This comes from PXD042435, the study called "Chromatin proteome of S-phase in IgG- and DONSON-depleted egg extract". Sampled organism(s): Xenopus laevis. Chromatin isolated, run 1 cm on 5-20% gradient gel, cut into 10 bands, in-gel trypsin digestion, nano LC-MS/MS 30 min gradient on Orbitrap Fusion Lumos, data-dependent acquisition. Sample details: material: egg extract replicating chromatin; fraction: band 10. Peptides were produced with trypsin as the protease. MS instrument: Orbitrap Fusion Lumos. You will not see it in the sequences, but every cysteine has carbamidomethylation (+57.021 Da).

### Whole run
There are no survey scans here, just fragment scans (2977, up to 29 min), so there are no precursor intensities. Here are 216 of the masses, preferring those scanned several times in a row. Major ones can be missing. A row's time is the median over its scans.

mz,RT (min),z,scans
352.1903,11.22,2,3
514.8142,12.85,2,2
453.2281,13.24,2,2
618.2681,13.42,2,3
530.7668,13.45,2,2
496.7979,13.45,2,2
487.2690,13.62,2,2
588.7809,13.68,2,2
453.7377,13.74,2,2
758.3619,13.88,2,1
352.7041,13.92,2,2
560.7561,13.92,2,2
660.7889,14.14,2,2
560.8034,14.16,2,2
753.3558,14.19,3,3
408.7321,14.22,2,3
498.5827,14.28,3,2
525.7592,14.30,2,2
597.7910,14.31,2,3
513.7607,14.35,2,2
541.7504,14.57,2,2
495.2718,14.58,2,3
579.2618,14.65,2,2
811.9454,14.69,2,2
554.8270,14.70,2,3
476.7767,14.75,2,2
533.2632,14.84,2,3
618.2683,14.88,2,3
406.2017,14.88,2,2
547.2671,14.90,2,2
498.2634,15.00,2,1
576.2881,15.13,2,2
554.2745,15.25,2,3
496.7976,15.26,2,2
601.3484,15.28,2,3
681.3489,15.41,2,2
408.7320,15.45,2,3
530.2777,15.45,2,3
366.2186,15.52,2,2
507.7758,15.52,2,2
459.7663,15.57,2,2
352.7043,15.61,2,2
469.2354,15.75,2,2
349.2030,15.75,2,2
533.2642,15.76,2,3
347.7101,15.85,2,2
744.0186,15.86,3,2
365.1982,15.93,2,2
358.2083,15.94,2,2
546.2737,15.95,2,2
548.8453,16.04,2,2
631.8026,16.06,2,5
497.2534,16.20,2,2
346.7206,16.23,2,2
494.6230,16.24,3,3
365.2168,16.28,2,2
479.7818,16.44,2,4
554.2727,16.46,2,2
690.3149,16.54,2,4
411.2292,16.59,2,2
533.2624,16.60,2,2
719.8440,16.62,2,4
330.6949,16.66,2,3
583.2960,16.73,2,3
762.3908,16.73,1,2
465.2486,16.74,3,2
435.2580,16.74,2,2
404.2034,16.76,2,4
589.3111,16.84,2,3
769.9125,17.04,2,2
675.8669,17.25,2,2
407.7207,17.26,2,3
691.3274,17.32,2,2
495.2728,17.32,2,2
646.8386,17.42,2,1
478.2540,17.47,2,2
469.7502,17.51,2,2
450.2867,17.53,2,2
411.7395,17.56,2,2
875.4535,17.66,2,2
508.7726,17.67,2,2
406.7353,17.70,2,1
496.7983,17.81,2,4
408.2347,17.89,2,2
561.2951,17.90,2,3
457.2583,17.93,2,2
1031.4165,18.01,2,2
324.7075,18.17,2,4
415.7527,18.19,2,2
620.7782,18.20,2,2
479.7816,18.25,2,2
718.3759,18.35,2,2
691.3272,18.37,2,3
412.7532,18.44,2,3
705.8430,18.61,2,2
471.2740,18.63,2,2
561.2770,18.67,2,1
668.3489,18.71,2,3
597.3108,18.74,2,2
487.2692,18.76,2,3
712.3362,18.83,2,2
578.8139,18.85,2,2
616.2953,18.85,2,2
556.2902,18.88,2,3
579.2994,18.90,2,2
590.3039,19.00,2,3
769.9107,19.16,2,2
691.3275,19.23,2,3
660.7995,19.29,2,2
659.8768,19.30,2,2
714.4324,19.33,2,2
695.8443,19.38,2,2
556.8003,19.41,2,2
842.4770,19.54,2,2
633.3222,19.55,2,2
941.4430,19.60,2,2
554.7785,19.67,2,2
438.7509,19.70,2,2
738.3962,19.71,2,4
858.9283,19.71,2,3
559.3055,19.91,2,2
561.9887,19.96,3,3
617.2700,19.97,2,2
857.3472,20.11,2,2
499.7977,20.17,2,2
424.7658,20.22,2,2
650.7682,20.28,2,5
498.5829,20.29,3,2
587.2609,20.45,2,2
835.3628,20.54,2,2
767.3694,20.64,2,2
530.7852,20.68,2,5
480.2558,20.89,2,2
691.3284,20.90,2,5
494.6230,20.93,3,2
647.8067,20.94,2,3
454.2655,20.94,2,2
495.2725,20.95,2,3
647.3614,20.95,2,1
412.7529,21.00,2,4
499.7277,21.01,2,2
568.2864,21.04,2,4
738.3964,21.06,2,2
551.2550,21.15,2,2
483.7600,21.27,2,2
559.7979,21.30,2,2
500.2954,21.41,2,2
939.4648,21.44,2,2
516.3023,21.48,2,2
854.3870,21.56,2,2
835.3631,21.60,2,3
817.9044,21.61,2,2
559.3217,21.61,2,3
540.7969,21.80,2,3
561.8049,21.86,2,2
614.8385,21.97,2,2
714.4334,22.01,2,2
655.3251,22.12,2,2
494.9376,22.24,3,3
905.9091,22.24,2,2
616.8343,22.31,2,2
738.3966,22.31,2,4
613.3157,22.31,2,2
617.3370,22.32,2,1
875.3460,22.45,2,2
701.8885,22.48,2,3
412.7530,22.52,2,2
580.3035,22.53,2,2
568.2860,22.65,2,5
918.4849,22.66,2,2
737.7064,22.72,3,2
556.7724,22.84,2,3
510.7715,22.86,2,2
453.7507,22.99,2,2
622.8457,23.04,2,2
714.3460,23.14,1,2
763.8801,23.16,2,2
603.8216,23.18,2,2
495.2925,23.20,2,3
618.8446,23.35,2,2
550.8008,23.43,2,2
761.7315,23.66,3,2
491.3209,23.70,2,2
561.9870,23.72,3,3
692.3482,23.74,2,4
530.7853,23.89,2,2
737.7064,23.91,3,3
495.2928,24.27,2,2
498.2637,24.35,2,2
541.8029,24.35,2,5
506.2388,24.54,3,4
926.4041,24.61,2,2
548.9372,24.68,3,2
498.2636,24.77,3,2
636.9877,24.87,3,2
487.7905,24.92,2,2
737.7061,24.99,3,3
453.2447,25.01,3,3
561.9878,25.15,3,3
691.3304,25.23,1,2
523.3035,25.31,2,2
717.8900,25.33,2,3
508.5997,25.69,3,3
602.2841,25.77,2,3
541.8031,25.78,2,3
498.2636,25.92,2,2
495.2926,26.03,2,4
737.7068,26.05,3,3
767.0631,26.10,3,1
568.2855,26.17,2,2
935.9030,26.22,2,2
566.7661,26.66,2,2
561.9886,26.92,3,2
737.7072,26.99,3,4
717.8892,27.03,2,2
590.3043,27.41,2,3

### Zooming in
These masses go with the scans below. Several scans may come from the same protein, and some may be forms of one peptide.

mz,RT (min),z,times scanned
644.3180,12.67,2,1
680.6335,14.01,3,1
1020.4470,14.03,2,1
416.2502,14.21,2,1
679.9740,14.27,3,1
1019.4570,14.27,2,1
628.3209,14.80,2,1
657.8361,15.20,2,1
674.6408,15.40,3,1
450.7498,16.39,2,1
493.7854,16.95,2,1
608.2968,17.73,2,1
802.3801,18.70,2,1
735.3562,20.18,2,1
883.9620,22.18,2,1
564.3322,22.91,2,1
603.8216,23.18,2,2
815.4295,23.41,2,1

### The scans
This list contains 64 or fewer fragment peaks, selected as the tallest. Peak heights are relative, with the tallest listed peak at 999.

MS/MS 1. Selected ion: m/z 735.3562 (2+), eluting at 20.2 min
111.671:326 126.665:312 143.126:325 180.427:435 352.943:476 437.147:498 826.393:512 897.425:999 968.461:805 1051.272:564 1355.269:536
Possible identities:
1) DLTTAAAVTQCYR, 90%
Protein: 60S ribosomal protein L18a (XELAEV_18021206mg, A0A974HR59)
Fragment matches:
* 897.425 = y7
* 968.461 = y8
* 826.393 = y6

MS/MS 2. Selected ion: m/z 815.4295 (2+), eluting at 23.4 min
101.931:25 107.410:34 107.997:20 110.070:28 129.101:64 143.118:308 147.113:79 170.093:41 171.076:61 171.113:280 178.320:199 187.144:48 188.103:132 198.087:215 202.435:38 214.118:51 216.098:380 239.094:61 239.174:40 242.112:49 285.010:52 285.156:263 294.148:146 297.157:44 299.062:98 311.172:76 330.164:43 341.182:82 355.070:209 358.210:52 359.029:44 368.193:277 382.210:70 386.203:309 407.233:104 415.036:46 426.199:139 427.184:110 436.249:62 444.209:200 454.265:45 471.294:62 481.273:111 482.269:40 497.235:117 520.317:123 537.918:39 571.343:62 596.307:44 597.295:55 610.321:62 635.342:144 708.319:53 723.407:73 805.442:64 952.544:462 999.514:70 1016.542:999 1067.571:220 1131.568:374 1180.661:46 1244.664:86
Possible identities:
1) AVNTLDPNGIDLLM[+15.9949]K, 99%
Protein: Actin-related protein 2/3 complex subunit 5-B (arpc5-b, Q6DE18)
Fragment matches:
* 1016.542 = y9
* 952.544 = y9-CH4SO
* 216.098 = internal NT
* 1131.568 = y10
* 386.203 = b4
* 143.118 = a2
* 171.113 = b2
* 368.193 = b4-H2O
* 285.156 = b3
* 1067.571 = y10-CH4SO
* 198.087 = internal NT-H2O
* 444.209 = internal NTLD
* 294.148 = y2
* 635.342 = y5
* 188.103 = internal NT-CO
* 520.317 = y4
* 497.235 = internal PNGID
* 481.273 = b5-H2O
* 407.233 = y3
* 1244.664 = y11
* 147.113 = y1
* 382.210 = internal PNGI
* 999.514 = y9-NH3
* 129.101 = y1-H2O
* 805.442 = y7
* 571.343 = y5-CH4SO
* 610.321 = internal PNGIDL
* 597.295 = b6-NH3
* 358.210 = a4
* 214.118 = internal VN
* 1180.661 = y11-CH4SO
* 596.307 = b6-H2O
* 330.164 = internal TLD

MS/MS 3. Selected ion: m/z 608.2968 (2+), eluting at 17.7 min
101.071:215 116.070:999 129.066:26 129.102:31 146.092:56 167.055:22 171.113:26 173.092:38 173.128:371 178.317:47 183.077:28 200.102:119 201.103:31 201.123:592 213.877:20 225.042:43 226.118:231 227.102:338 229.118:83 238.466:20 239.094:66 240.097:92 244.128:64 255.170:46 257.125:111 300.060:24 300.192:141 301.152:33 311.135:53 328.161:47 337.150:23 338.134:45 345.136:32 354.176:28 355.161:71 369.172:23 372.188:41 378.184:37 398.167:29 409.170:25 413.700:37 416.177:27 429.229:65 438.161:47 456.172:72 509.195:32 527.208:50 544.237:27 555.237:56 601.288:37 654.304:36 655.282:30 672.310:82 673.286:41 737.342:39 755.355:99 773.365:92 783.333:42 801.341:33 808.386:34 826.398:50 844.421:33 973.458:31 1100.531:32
Possible identities:
1) SLVEGDATAQQP, 99%
Protein: ELK4, ETS transcription factor S homeolog isoform X1 (elk4.S, A0A8J1MC10)
Fragment matches:
* 116.070 = y1
* 201.123 = b2
* 173.128 = a2
* 227.102 = y2-NH3
* 226.118 = y2-H2O
* 101.071 = immonium Q
* 300.192 = b3
* 200.102 = internal AQ
* 257.125 = internal QQ
* 755.355 = b8-H2O
* 773.365 = b8
* 229.118 = internal VE
* 672.310 = b7
* 355.161 = y3-NH3
* 429.229 = b4
* 244.128 = y2
* 826.398 = b9-H2O
* 328.161 = internal AQQ
* 372.188 = y3
* 173.092 = internal AT
* 601.288 = b6
* 654.304 = b7-H2O
* 301.152 = internal TAQ
* 1100.531 = b11
* 201.103 = internal AQ isotope
* 354.176 = y3-H2O

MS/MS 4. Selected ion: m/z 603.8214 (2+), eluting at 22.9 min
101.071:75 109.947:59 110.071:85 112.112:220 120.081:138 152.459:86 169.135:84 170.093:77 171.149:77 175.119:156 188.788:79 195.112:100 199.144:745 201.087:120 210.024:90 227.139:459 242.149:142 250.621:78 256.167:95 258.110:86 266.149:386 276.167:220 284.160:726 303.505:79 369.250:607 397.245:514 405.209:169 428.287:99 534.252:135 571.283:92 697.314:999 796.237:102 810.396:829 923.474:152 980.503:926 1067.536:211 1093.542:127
Possible identities: none found

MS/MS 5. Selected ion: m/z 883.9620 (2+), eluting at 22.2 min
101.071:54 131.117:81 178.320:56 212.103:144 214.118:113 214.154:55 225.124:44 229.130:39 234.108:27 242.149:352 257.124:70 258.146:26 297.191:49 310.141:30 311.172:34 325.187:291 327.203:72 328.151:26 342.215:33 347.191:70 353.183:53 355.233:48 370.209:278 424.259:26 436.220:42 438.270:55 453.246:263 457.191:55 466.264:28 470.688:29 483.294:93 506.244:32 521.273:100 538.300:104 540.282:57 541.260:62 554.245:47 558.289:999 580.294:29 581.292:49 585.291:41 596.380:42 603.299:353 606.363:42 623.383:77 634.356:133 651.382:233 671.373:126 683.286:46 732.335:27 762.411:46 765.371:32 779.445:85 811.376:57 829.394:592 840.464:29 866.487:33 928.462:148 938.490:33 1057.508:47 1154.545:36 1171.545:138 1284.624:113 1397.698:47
Possible identities:
1) LQQLLNEVPEPTEEK, 99%
Protein: ELK4, ETS transcription factor S homeolog isoform X1 (elk4.S, A0A8J1MC10)
Fragment matches:
* 829.394 = y7
* 603.299 = y5
* 242.149 = b2
* 370.209 = b3
* 928.462 = y8
* 1171.545 = y10
* 1284.624 = y11
* 483.294 = b4
* 811.376 = y7-H2O
* 214.154 = a2
* 457.191 = internal EPTE
* 101.071 = immonium Q
* 353.183 = b3-NH3
* 355.233 = internal QLL
* 1397.698 = y12
* 554.245 = internal PEPTE
* 1057.508 = y9
* 683.286 = internal PEPTEE
* 225.124 = b2-NH3
* 596.380 = b5
* 585.291 = y5-H2O
* 342.215 = a3
* 506.244 = y4
* 310.141 = internal EPT-H2O
* 466.264 = b4-NH3
* 732.335 = y6
* 328.151 = internal EPT
* 258.146 = y2-H2O

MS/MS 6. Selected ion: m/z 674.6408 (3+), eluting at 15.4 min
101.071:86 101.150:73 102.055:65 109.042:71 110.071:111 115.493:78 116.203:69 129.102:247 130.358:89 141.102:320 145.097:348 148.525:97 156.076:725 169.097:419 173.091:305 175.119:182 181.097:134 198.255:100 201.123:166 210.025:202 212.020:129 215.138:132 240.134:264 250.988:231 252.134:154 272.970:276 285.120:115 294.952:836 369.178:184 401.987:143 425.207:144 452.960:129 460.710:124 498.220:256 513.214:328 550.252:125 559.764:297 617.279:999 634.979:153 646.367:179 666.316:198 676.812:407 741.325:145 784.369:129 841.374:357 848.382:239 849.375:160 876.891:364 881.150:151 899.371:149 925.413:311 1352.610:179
Possible identities:
1) TAPAAEEPVEKQEEPMEH, 99%
Protein: a variant or close relative of Proteasome subunit alpha type (XELAEV_18024624mg, A0A974HLF3)
Fragment matches:
* 617.279 = y16+++
* 156.076 = y1
* 676.812 = y11++
* 876.891 = y15++
* 841.374 = y14++
* 145.097 = a2
* 513.214 = y4
* 925.413 = y16++
* 173.091 = b2
* 240.134 = internal APA
* 498.220 = internal PAAEE
* 369.178 = internal PAAE
* 1352.610 = y11
* 252.134 = b3-H2O
* 899.371 = y7
* 741.325 = y12++
* 285.120 = y2
* 110.071 = immonium H
* 101.071 = immonium Q
* 102.055 = immonium E

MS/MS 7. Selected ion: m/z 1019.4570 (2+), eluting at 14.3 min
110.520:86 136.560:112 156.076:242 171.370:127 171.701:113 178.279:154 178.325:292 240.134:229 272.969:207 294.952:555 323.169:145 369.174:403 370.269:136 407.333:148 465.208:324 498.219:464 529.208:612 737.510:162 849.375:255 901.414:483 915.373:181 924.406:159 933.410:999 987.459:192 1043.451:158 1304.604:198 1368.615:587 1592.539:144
Compared with scan 6, the neutral mass is about 16.00 Da heavier. Shared peaks include that scan's y1. Shifted by that mass, divided by the ion's charge: scan 6's y4 to 529.208, y11 to 1368.615, y14++ to 849.375, y16++ to 933.410.
Possible identities:
1) TAPAAEEPVEKQEEPM[+15.9949]EH, 90%
Protein: a variant or close relative of Proteasome subunit alpha type (XELAEV_18024624mg, A0A974HLF3)
Fragment matches:
* 933.410 = y16++
* 529.208 = y4
* 1368.615 = y11
* 901.414 = y16-CH4SO++
* 498.219 = internal PAAEE
* 465.208 = y4-CH4SO
* 849.375 = y14++
* 156.076 = y1
* 240.134 = internal APA
* 987.459 = parent-CH4SO++
* 924.406 = y16-H2O++
* 1043.451 = y8
* 323.169 = b4-H2O

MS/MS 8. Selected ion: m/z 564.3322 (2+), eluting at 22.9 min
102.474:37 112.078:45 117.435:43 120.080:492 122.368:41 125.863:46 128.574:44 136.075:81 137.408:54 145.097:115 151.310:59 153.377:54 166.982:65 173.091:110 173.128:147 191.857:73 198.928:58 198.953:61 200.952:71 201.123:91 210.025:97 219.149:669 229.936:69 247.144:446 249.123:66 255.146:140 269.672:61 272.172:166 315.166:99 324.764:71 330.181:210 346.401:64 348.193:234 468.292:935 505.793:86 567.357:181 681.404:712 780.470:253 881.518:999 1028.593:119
Possible identities:
1) VFTVNVPVPR, 99%
Protein: ELK4, ETS transcription factor S homeolog isoform X1 (elk4.S, A0A8J1MC10)
Fragment matches:
* 881.518 = y8
* 468.292 = y4
* 681.404 = y6
* 219.149 = a2
* 120.080 = immonium F
* 247.144 = b2
* 780.470 = y7
* 348.193 = b3
* 330.181 = b3-H2O
* 567.357 = y5
* 272.172 = y2
* 173.128 = internal TV-CO
* 255.146 = y2-NH3
* 1028.593 = y9
* 315.166 = internal TVN
* 201.123 = internal TV
* 505.793 = y9-H2O++
* 249.123 = internal FT

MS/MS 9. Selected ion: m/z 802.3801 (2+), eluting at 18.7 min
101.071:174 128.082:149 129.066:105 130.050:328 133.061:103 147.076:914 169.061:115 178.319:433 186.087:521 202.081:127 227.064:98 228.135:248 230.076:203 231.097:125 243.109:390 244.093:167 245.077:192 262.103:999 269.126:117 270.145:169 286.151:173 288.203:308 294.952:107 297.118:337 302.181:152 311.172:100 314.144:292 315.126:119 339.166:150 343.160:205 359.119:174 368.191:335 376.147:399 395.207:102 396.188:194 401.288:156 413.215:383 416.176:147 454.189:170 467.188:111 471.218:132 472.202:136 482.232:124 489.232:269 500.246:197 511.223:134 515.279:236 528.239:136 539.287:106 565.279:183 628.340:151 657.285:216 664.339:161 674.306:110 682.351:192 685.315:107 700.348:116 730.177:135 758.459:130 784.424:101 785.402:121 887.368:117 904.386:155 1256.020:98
Possible identities:
1) GQGAVSTVTEGQLNDQ, 99%
Protein: Protein SEC13 homolog (sec13.S, Q7ZYJ8)
Fragment matches:
* 262.103 = y2
* 147.076 = y1
* 186.087 = b2
* 376.147 = y3
* 243.109 = b3
* 413.215 = b5
* 297.118 = b4-NH3
* 130.050 = y1-NH3
* 314.144 = b4
* 489.232 = y4
* 228.135 = internal LN
* 657.285 = y6-NH3
* 343.160 = internal LND
* 230.076 = internal ND
* 500.246 = b6
* 396.188 = b5-NH3
* 245.077 = y2-NH3
* 682.351 = b8-H2O
* 101.071 = immonium Q
* 359.119 = y3-NH3
* 286.151 = a4
* 244.093 = y2-H2O
* 904.386 = y8
* 416.176 = internal TEGQ
* 472.202 = y4-NH3
* 471.218 = y4-H2O
* 202.081 = internal ND-CO
* 231.097 = internal TE
* 482.232 = b6-H2O
* 887.368 = y8-NH3
* 169.061 = b2-NH3
* 674.306 = y6
* 129.066 = y1-H2O
* 395.207 = b5-H2O

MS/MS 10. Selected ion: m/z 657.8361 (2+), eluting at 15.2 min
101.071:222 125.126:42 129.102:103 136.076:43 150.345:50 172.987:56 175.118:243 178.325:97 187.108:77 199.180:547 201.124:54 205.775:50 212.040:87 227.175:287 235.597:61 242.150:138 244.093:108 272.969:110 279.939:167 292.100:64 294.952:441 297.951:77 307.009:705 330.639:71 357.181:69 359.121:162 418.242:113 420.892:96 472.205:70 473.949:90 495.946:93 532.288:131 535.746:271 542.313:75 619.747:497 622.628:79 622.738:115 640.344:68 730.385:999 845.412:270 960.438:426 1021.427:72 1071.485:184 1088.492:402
Possible identities:
1) ILQDDPTNTAAR, 99%
Protein: ER membrane protein complex subunit 2-A (emc2-a, Q6INS3)
Fragment matches:
* 730.385 = y7
* 199.180 = a2
* 960.438 = y9
* 1088.492 = y10
* 227.175 = b2
* 535.746 = y10-H2O++
* 845.412 = y8
* 175.118 = y1
* 101.071 = immonium Q
* 1071.485 = y10-NH3
* 359.121 = internal QDD
* 242.150 = internal LQ
* 532.288 = y5
* 418.242 = y4
* 244.093 = internal QD
* 472.205 = y9-NH3++
* 357.181 = y7-NH3++

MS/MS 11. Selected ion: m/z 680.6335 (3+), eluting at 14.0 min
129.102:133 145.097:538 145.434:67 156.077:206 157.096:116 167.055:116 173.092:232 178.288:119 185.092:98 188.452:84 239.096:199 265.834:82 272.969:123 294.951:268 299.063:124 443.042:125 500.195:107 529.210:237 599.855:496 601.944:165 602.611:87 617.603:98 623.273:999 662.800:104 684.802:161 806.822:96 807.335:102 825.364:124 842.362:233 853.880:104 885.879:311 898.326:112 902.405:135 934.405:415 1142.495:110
Possible identities:
1) TAPSADEPVEKQEEPM[+15.9949]EH, 90%
Protein: Proteasome subunit alpha type (XELAEV_18024624mg, A0A974HLF3)
Fragment matches:
* 623.273 = y16+++
* 145.097 = a2
* 934.405 = y16++
* 885.879 = y15++
* 529.210 = y4
* 842.362 = y14++
* 173.092 = b2
* 156.077 = y1
* 684.802 = y11++
* 902.405 = y16-CH4SO++
* 898.326 = y7-NH3
* 853.880 = y15-CH4SO++

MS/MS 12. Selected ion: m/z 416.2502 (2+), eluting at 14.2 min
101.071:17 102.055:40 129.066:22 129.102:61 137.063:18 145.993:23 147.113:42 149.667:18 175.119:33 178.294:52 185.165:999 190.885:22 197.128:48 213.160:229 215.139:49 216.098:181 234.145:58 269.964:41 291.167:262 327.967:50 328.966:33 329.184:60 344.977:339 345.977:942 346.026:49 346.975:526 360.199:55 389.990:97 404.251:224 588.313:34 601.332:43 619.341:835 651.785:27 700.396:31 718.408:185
Possible identities:
1) LVSQIGSK, 99%
Protein: Proteasome subunit alpha type (XELAEV_18024624mg, A0A974HLF3)
Fragment matches:
* 185.165 = a2
* 619.341 = y6
* 291.167 = y3
* 213.160 = b2
* 404.251 = y4
* 718.408 = y7
* 216.098 = internal SQ
* 129.102 = y1-H2O
* 329.184 = internal SQI
* 234.145 = y2
* 601.332 = y6-H2O
* 147.113 = y1
* 700.396 = y7-H2O
* 101.071 = immonium Q

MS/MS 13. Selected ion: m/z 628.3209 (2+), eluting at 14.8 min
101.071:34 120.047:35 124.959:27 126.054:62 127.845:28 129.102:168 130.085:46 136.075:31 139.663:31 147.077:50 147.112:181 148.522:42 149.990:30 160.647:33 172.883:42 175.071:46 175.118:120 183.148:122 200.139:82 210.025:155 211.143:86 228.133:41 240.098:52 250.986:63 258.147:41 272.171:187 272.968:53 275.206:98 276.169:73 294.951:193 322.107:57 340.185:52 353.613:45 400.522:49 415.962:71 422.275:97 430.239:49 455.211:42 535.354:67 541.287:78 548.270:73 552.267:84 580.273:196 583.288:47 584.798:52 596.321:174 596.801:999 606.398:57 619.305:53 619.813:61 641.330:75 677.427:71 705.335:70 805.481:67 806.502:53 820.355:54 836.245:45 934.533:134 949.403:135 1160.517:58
Possible identities:
1) SSM[+15.9949]EQAALFKK, 99%
Protein: ELK4, ETS transcription factor S homeolog isoform X1 (elk4.S, A0A8J1MC10)
Fragment matches:
* 147.112 = y1
* 596.321 = parent-CH4SO++
* 129.102 = y1-H2O
* 934.533 = y8
* 275.206 = y2
* 422.275 = y3
* 541.287 = y9++
* 677.427 = y6
* 805.481 = y7
* 535.354 = y4
* 619.813 = parent-NH3++
* 322.107 = b3
* 606.398 = y5
* 619.305 = parent-H2O++
* 584.798 = y10++
* 147.077 = a2
* 130.085 = y1-NH3
* 175.071 = b2
* 101.071 = immonium Q

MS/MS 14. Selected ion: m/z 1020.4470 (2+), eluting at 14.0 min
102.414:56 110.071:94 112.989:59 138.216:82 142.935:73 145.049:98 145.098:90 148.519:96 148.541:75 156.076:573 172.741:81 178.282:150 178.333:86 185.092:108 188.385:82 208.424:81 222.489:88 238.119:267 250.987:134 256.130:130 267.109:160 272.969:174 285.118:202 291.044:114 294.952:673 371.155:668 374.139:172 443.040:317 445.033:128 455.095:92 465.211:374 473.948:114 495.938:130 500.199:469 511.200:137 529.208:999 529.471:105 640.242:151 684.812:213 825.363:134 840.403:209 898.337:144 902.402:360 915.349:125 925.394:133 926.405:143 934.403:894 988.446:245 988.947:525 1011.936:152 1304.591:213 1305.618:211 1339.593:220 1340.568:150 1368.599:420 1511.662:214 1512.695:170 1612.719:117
The same neutral mass as scan 11, at another charge and at about the same time. Shared peaks include scan 11's y1, y4, y11++ and y16++.
Possible identities:
1) TAPSADEPVEKQEEPM[+15.9949]EH, 90%
Protein: Proteasome subunit alpha type (XELAEV_18024624mg, A0A974HLF3)
Fragment matches:
* 529.208 = y4
* 934.403 = y16++
* 371.155 = internal PSAD
* 156.076 = y1
* 988.947 = parent-CH4SO++ isotope
* 500.199 = internal PSADE
* 1368.599 = y11
* 465.211 = y4-CH4SO
* 902.402 = y16-CH4SO++
* 238.119 = internal APS-H2O
* 988.446 = parent-CH4SO++
* 1511.662 = b14
* 684.812 = y11++
* 285.118 = y2
* 374.139 = internal EPM[+15.9949]
* 267.109 = y2-H2O
* 1011.936 = parent-NH3++
* 640.242 = y5-H2O
* 898.337 = y7-NH3
* 511.200 = y4-H2O
* 925.394 = y16-H2O++
* 256.130 = internal APS
* 915.349 = y7
* 110.071 = immonium H
* 145.098 = a2

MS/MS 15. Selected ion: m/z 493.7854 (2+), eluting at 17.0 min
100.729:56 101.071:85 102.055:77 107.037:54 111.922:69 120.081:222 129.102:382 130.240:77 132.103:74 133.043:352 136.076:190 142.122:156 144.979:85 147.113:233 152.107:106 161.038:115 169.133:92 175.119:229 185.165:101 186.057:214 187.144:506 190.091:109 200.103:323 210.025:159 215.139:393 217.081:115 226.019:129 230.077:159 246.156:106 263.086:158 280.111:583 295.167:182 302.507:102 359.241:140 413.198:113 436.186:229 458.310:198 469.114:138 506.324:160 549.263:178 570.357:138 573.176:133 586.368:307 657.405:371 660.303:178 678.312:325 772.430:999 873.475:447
Possible identities:
1) LTDAQVLAR, 99%
Protein: Replication factor C subunit 2 (XELAEV_18012800mg, A0A974HZ04)
Fragment matches:
* 772.430 = y7
* 187.144 = a2
* 873.475 = y8
* 215.139 = b2
* 657.405 = y6
* 586.368 = y5
* 175.119 = y1
* 458.310 = y4
* 359.241 = y3
* 246.156 = y2
* 101.071 = immonium Q

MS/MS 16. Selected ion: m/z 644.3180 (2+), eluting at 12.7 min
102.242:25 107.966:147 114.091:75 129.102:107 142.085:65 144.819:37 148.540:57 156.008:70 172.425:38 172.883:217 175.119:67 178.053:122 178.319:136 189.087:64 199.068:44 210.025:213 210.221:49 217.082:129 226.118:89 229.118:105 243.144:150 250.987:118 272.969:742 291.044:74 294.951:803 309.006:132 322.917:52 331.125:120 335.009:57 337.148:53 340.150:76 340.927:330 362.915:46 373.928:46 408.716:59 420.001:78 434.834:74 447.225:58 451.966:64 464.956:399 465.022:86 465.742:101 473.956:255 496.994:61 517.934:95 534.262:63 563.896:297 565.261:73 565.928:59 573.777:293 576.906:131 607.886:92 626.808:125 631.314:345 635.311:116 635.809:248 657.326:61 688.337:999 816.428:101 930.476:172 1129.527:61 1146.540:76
Possible identities:
1) [+42.0106]-VSENKGPSGQSR, 99%
Protein: Activator 1 subunit 5 (rfc5.S, Q6GQ59)
Fragment matches:
* 688.337 = y7
* 631.314 = y6
* 573.777 = y11++
* 635.809 = parent-NH3++
* 930.476 = y9
* 331.125 = internal SEN
* 635.311 = parent-H2O++
* 229.118 = b2
* 816.428 = y8
* 465.742 = y9++
* 340.150 = b3-H2O
* 1146.540 = y11
* 114.091 = a1
* 565.261 = y11-NH3++
* 175.119 = y1
* 142.085 = b1
* 534.262 = y5
* 657.326 = b6
* 1129.527 = y11-NH3
* 408.716 = y8++
* 447.225 = y4

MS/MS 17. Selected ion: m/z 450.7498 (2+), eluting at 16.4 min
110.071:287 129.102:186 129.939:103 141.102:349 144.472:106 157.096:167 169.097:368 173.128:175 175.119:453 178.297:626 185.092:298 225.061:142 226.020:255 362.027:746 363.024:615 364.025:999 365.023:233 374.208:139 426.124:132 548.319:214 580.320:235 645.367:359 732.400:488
Possible identities:
1) APSPPLYR, 90%
Protein: 60S ribosomal protein L18a (XELAEV_18021206mg, A0A974HR59)
Fragment matches:
* 732.400 = y6
* 175.119 = y1
* 169.097 = b2
* 645.367 = y5
* 141.102 = a2
* 548.319 = y4
* 374.208 = internal PLY

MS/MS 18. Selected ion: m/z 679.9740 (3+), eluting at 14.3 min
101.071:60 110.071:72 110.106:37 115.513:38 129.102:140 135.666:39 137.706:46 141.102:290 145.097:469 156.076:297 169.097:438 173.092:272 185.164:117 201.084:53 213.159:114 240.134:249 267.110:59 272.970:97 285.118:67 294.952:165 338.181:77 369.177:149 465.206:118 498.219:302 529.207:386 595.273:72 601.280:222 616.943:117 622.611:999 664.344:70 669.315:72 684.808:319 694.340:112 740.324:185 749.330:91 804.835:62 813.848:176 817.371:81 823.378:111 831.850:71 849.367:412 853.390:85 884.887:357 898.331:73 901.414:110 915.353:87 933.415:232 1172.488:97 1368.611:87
Same neutral mass as scan 7, at another charge and at about the same time. Recurring here: scan 7's y1, y4, y11, y14++ and y16++.
Possible identities:
1) TAPAAEEPVEKQEEPM[+15.9949]EH, 99%
Protein: a variant or close relative of Proteasome subunit alpha type (XELAEV_18024624mg, A0A974HLF3)
Fragment matches:
* 622.611 = y16+++
* 145.097 = a2
* 169.097 = internal AP
* 849.367 = y14++
* 529.207 = y4
* 884.887 = y15++
* 684.808 = y11++
* 498.219 = internal PAAEE
* 156.076 = y1
* 141.102 = internal AP-CO
* 173.092 = b2
* 240.134 = internal APA
* 933.415 = y16++
* 740.324 = y12-H2O++
* 813.848 = y13++
* 369.177 = internal PAAE
* 465.206 = y4-CH4SO
* 901.414 = y16-CH4SO++
* 1172.488 = y9
* 749.330 = y12++
* 1368.611 = y11
* 915.353 = y7
* 817.371 = y14-CH4SO++
* 898.331 = y7-NH3
* 595.273 = internal PAAEEP
* 110.071 = immonium H
* 285.118 = y2
* 101.071 = immonium Q
* 267.110 = y2-H2O

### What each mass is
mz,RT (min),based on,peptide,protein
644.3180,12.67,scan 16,[+42.0106]-VSENKGPSGQSR,rfc5.S
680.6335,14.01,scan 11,TAPSADEPVEKQEEPM[+15.9949]EH,Proteasome subunit alpha type (A0A974HLF3)
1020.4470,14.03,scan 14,TAPSADEPVEKQEEPM[+15.9949]EH,Proteasome subunit alpha type (A0A974HLF3)
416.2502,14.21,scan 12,LVSQIGSK,Proteasome subunit alpha type (A0A974HLF3)
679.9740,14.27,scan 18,TAPAAEEPVEKQEEPM[+15.9949]EH,a variant or close relative of Proteasome subunit alpha type (A0A974HLF3)
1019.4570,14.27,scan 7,TAPAAEEPVEKQEEPM[+15.9949]EH,a variant or close relative of Proteasome subunit alpha type (A0A974HLF3)
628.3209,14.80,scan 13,SSM[+15.9949]EQAALFKK,elk4.S
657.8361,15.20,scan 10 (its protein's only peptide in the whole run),ILQDDPTNTAAR,emc2-a (rests on one peptide)
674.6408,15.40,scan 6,TAPAAEEPVEKQEEPMEH,a variant or close relative of Proteasome subunit alpha type (A0A974HLF3)
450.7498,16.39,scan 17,APSPPLYR,60S ribosomal protein L18a (A0A974HR59)
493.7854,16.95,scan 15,LTDAQVLAR,Replication factor C subunit 2 (A0A974HZ04)
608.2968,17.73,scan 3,SLVEGDATAQQP,elk4.S
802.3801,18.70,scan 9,GQGAVSTVTEGQLNDQ,sec13.S
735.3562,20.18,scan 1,DLTTAAAVTQCYR,60S ribosomal protein L18a (A0A974HR59)
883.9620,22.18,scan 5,LQQLLNEVPEPTEEK,elk4.S
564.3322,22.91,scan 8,VFTVNVPVPR,elk4.S
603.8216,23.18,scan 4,unlabelled,-
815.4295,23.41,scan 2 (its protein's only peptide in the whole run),AVNTLDPNGIDLLM[+15.9949]K,arpc5-b (rests on one peptide)

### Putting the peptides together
- Scans 1 and 17: 2 peptides of 60S ribosomal protein L18a (XELAEV_18021206mg, A0A974HR59). These scans cover residues 43-50 and 120-132 of its 197 residues.
- Scans 3, 5, 8 and 13: 4 peptides of ELK4, ETS transcription factor S homeolog isoform X1 (elk4.S, A0A8J1MC10). These scans cover residues 386-400, 442-451, 503-513 and 649-660 of its 660 residues.
- Scans 6, 7, 11, 12, 14 and 18: 3 peptides of Proteasome subunit alpha type (XELAEV_18024624mg, A0A974HLF3) or of its close relatives.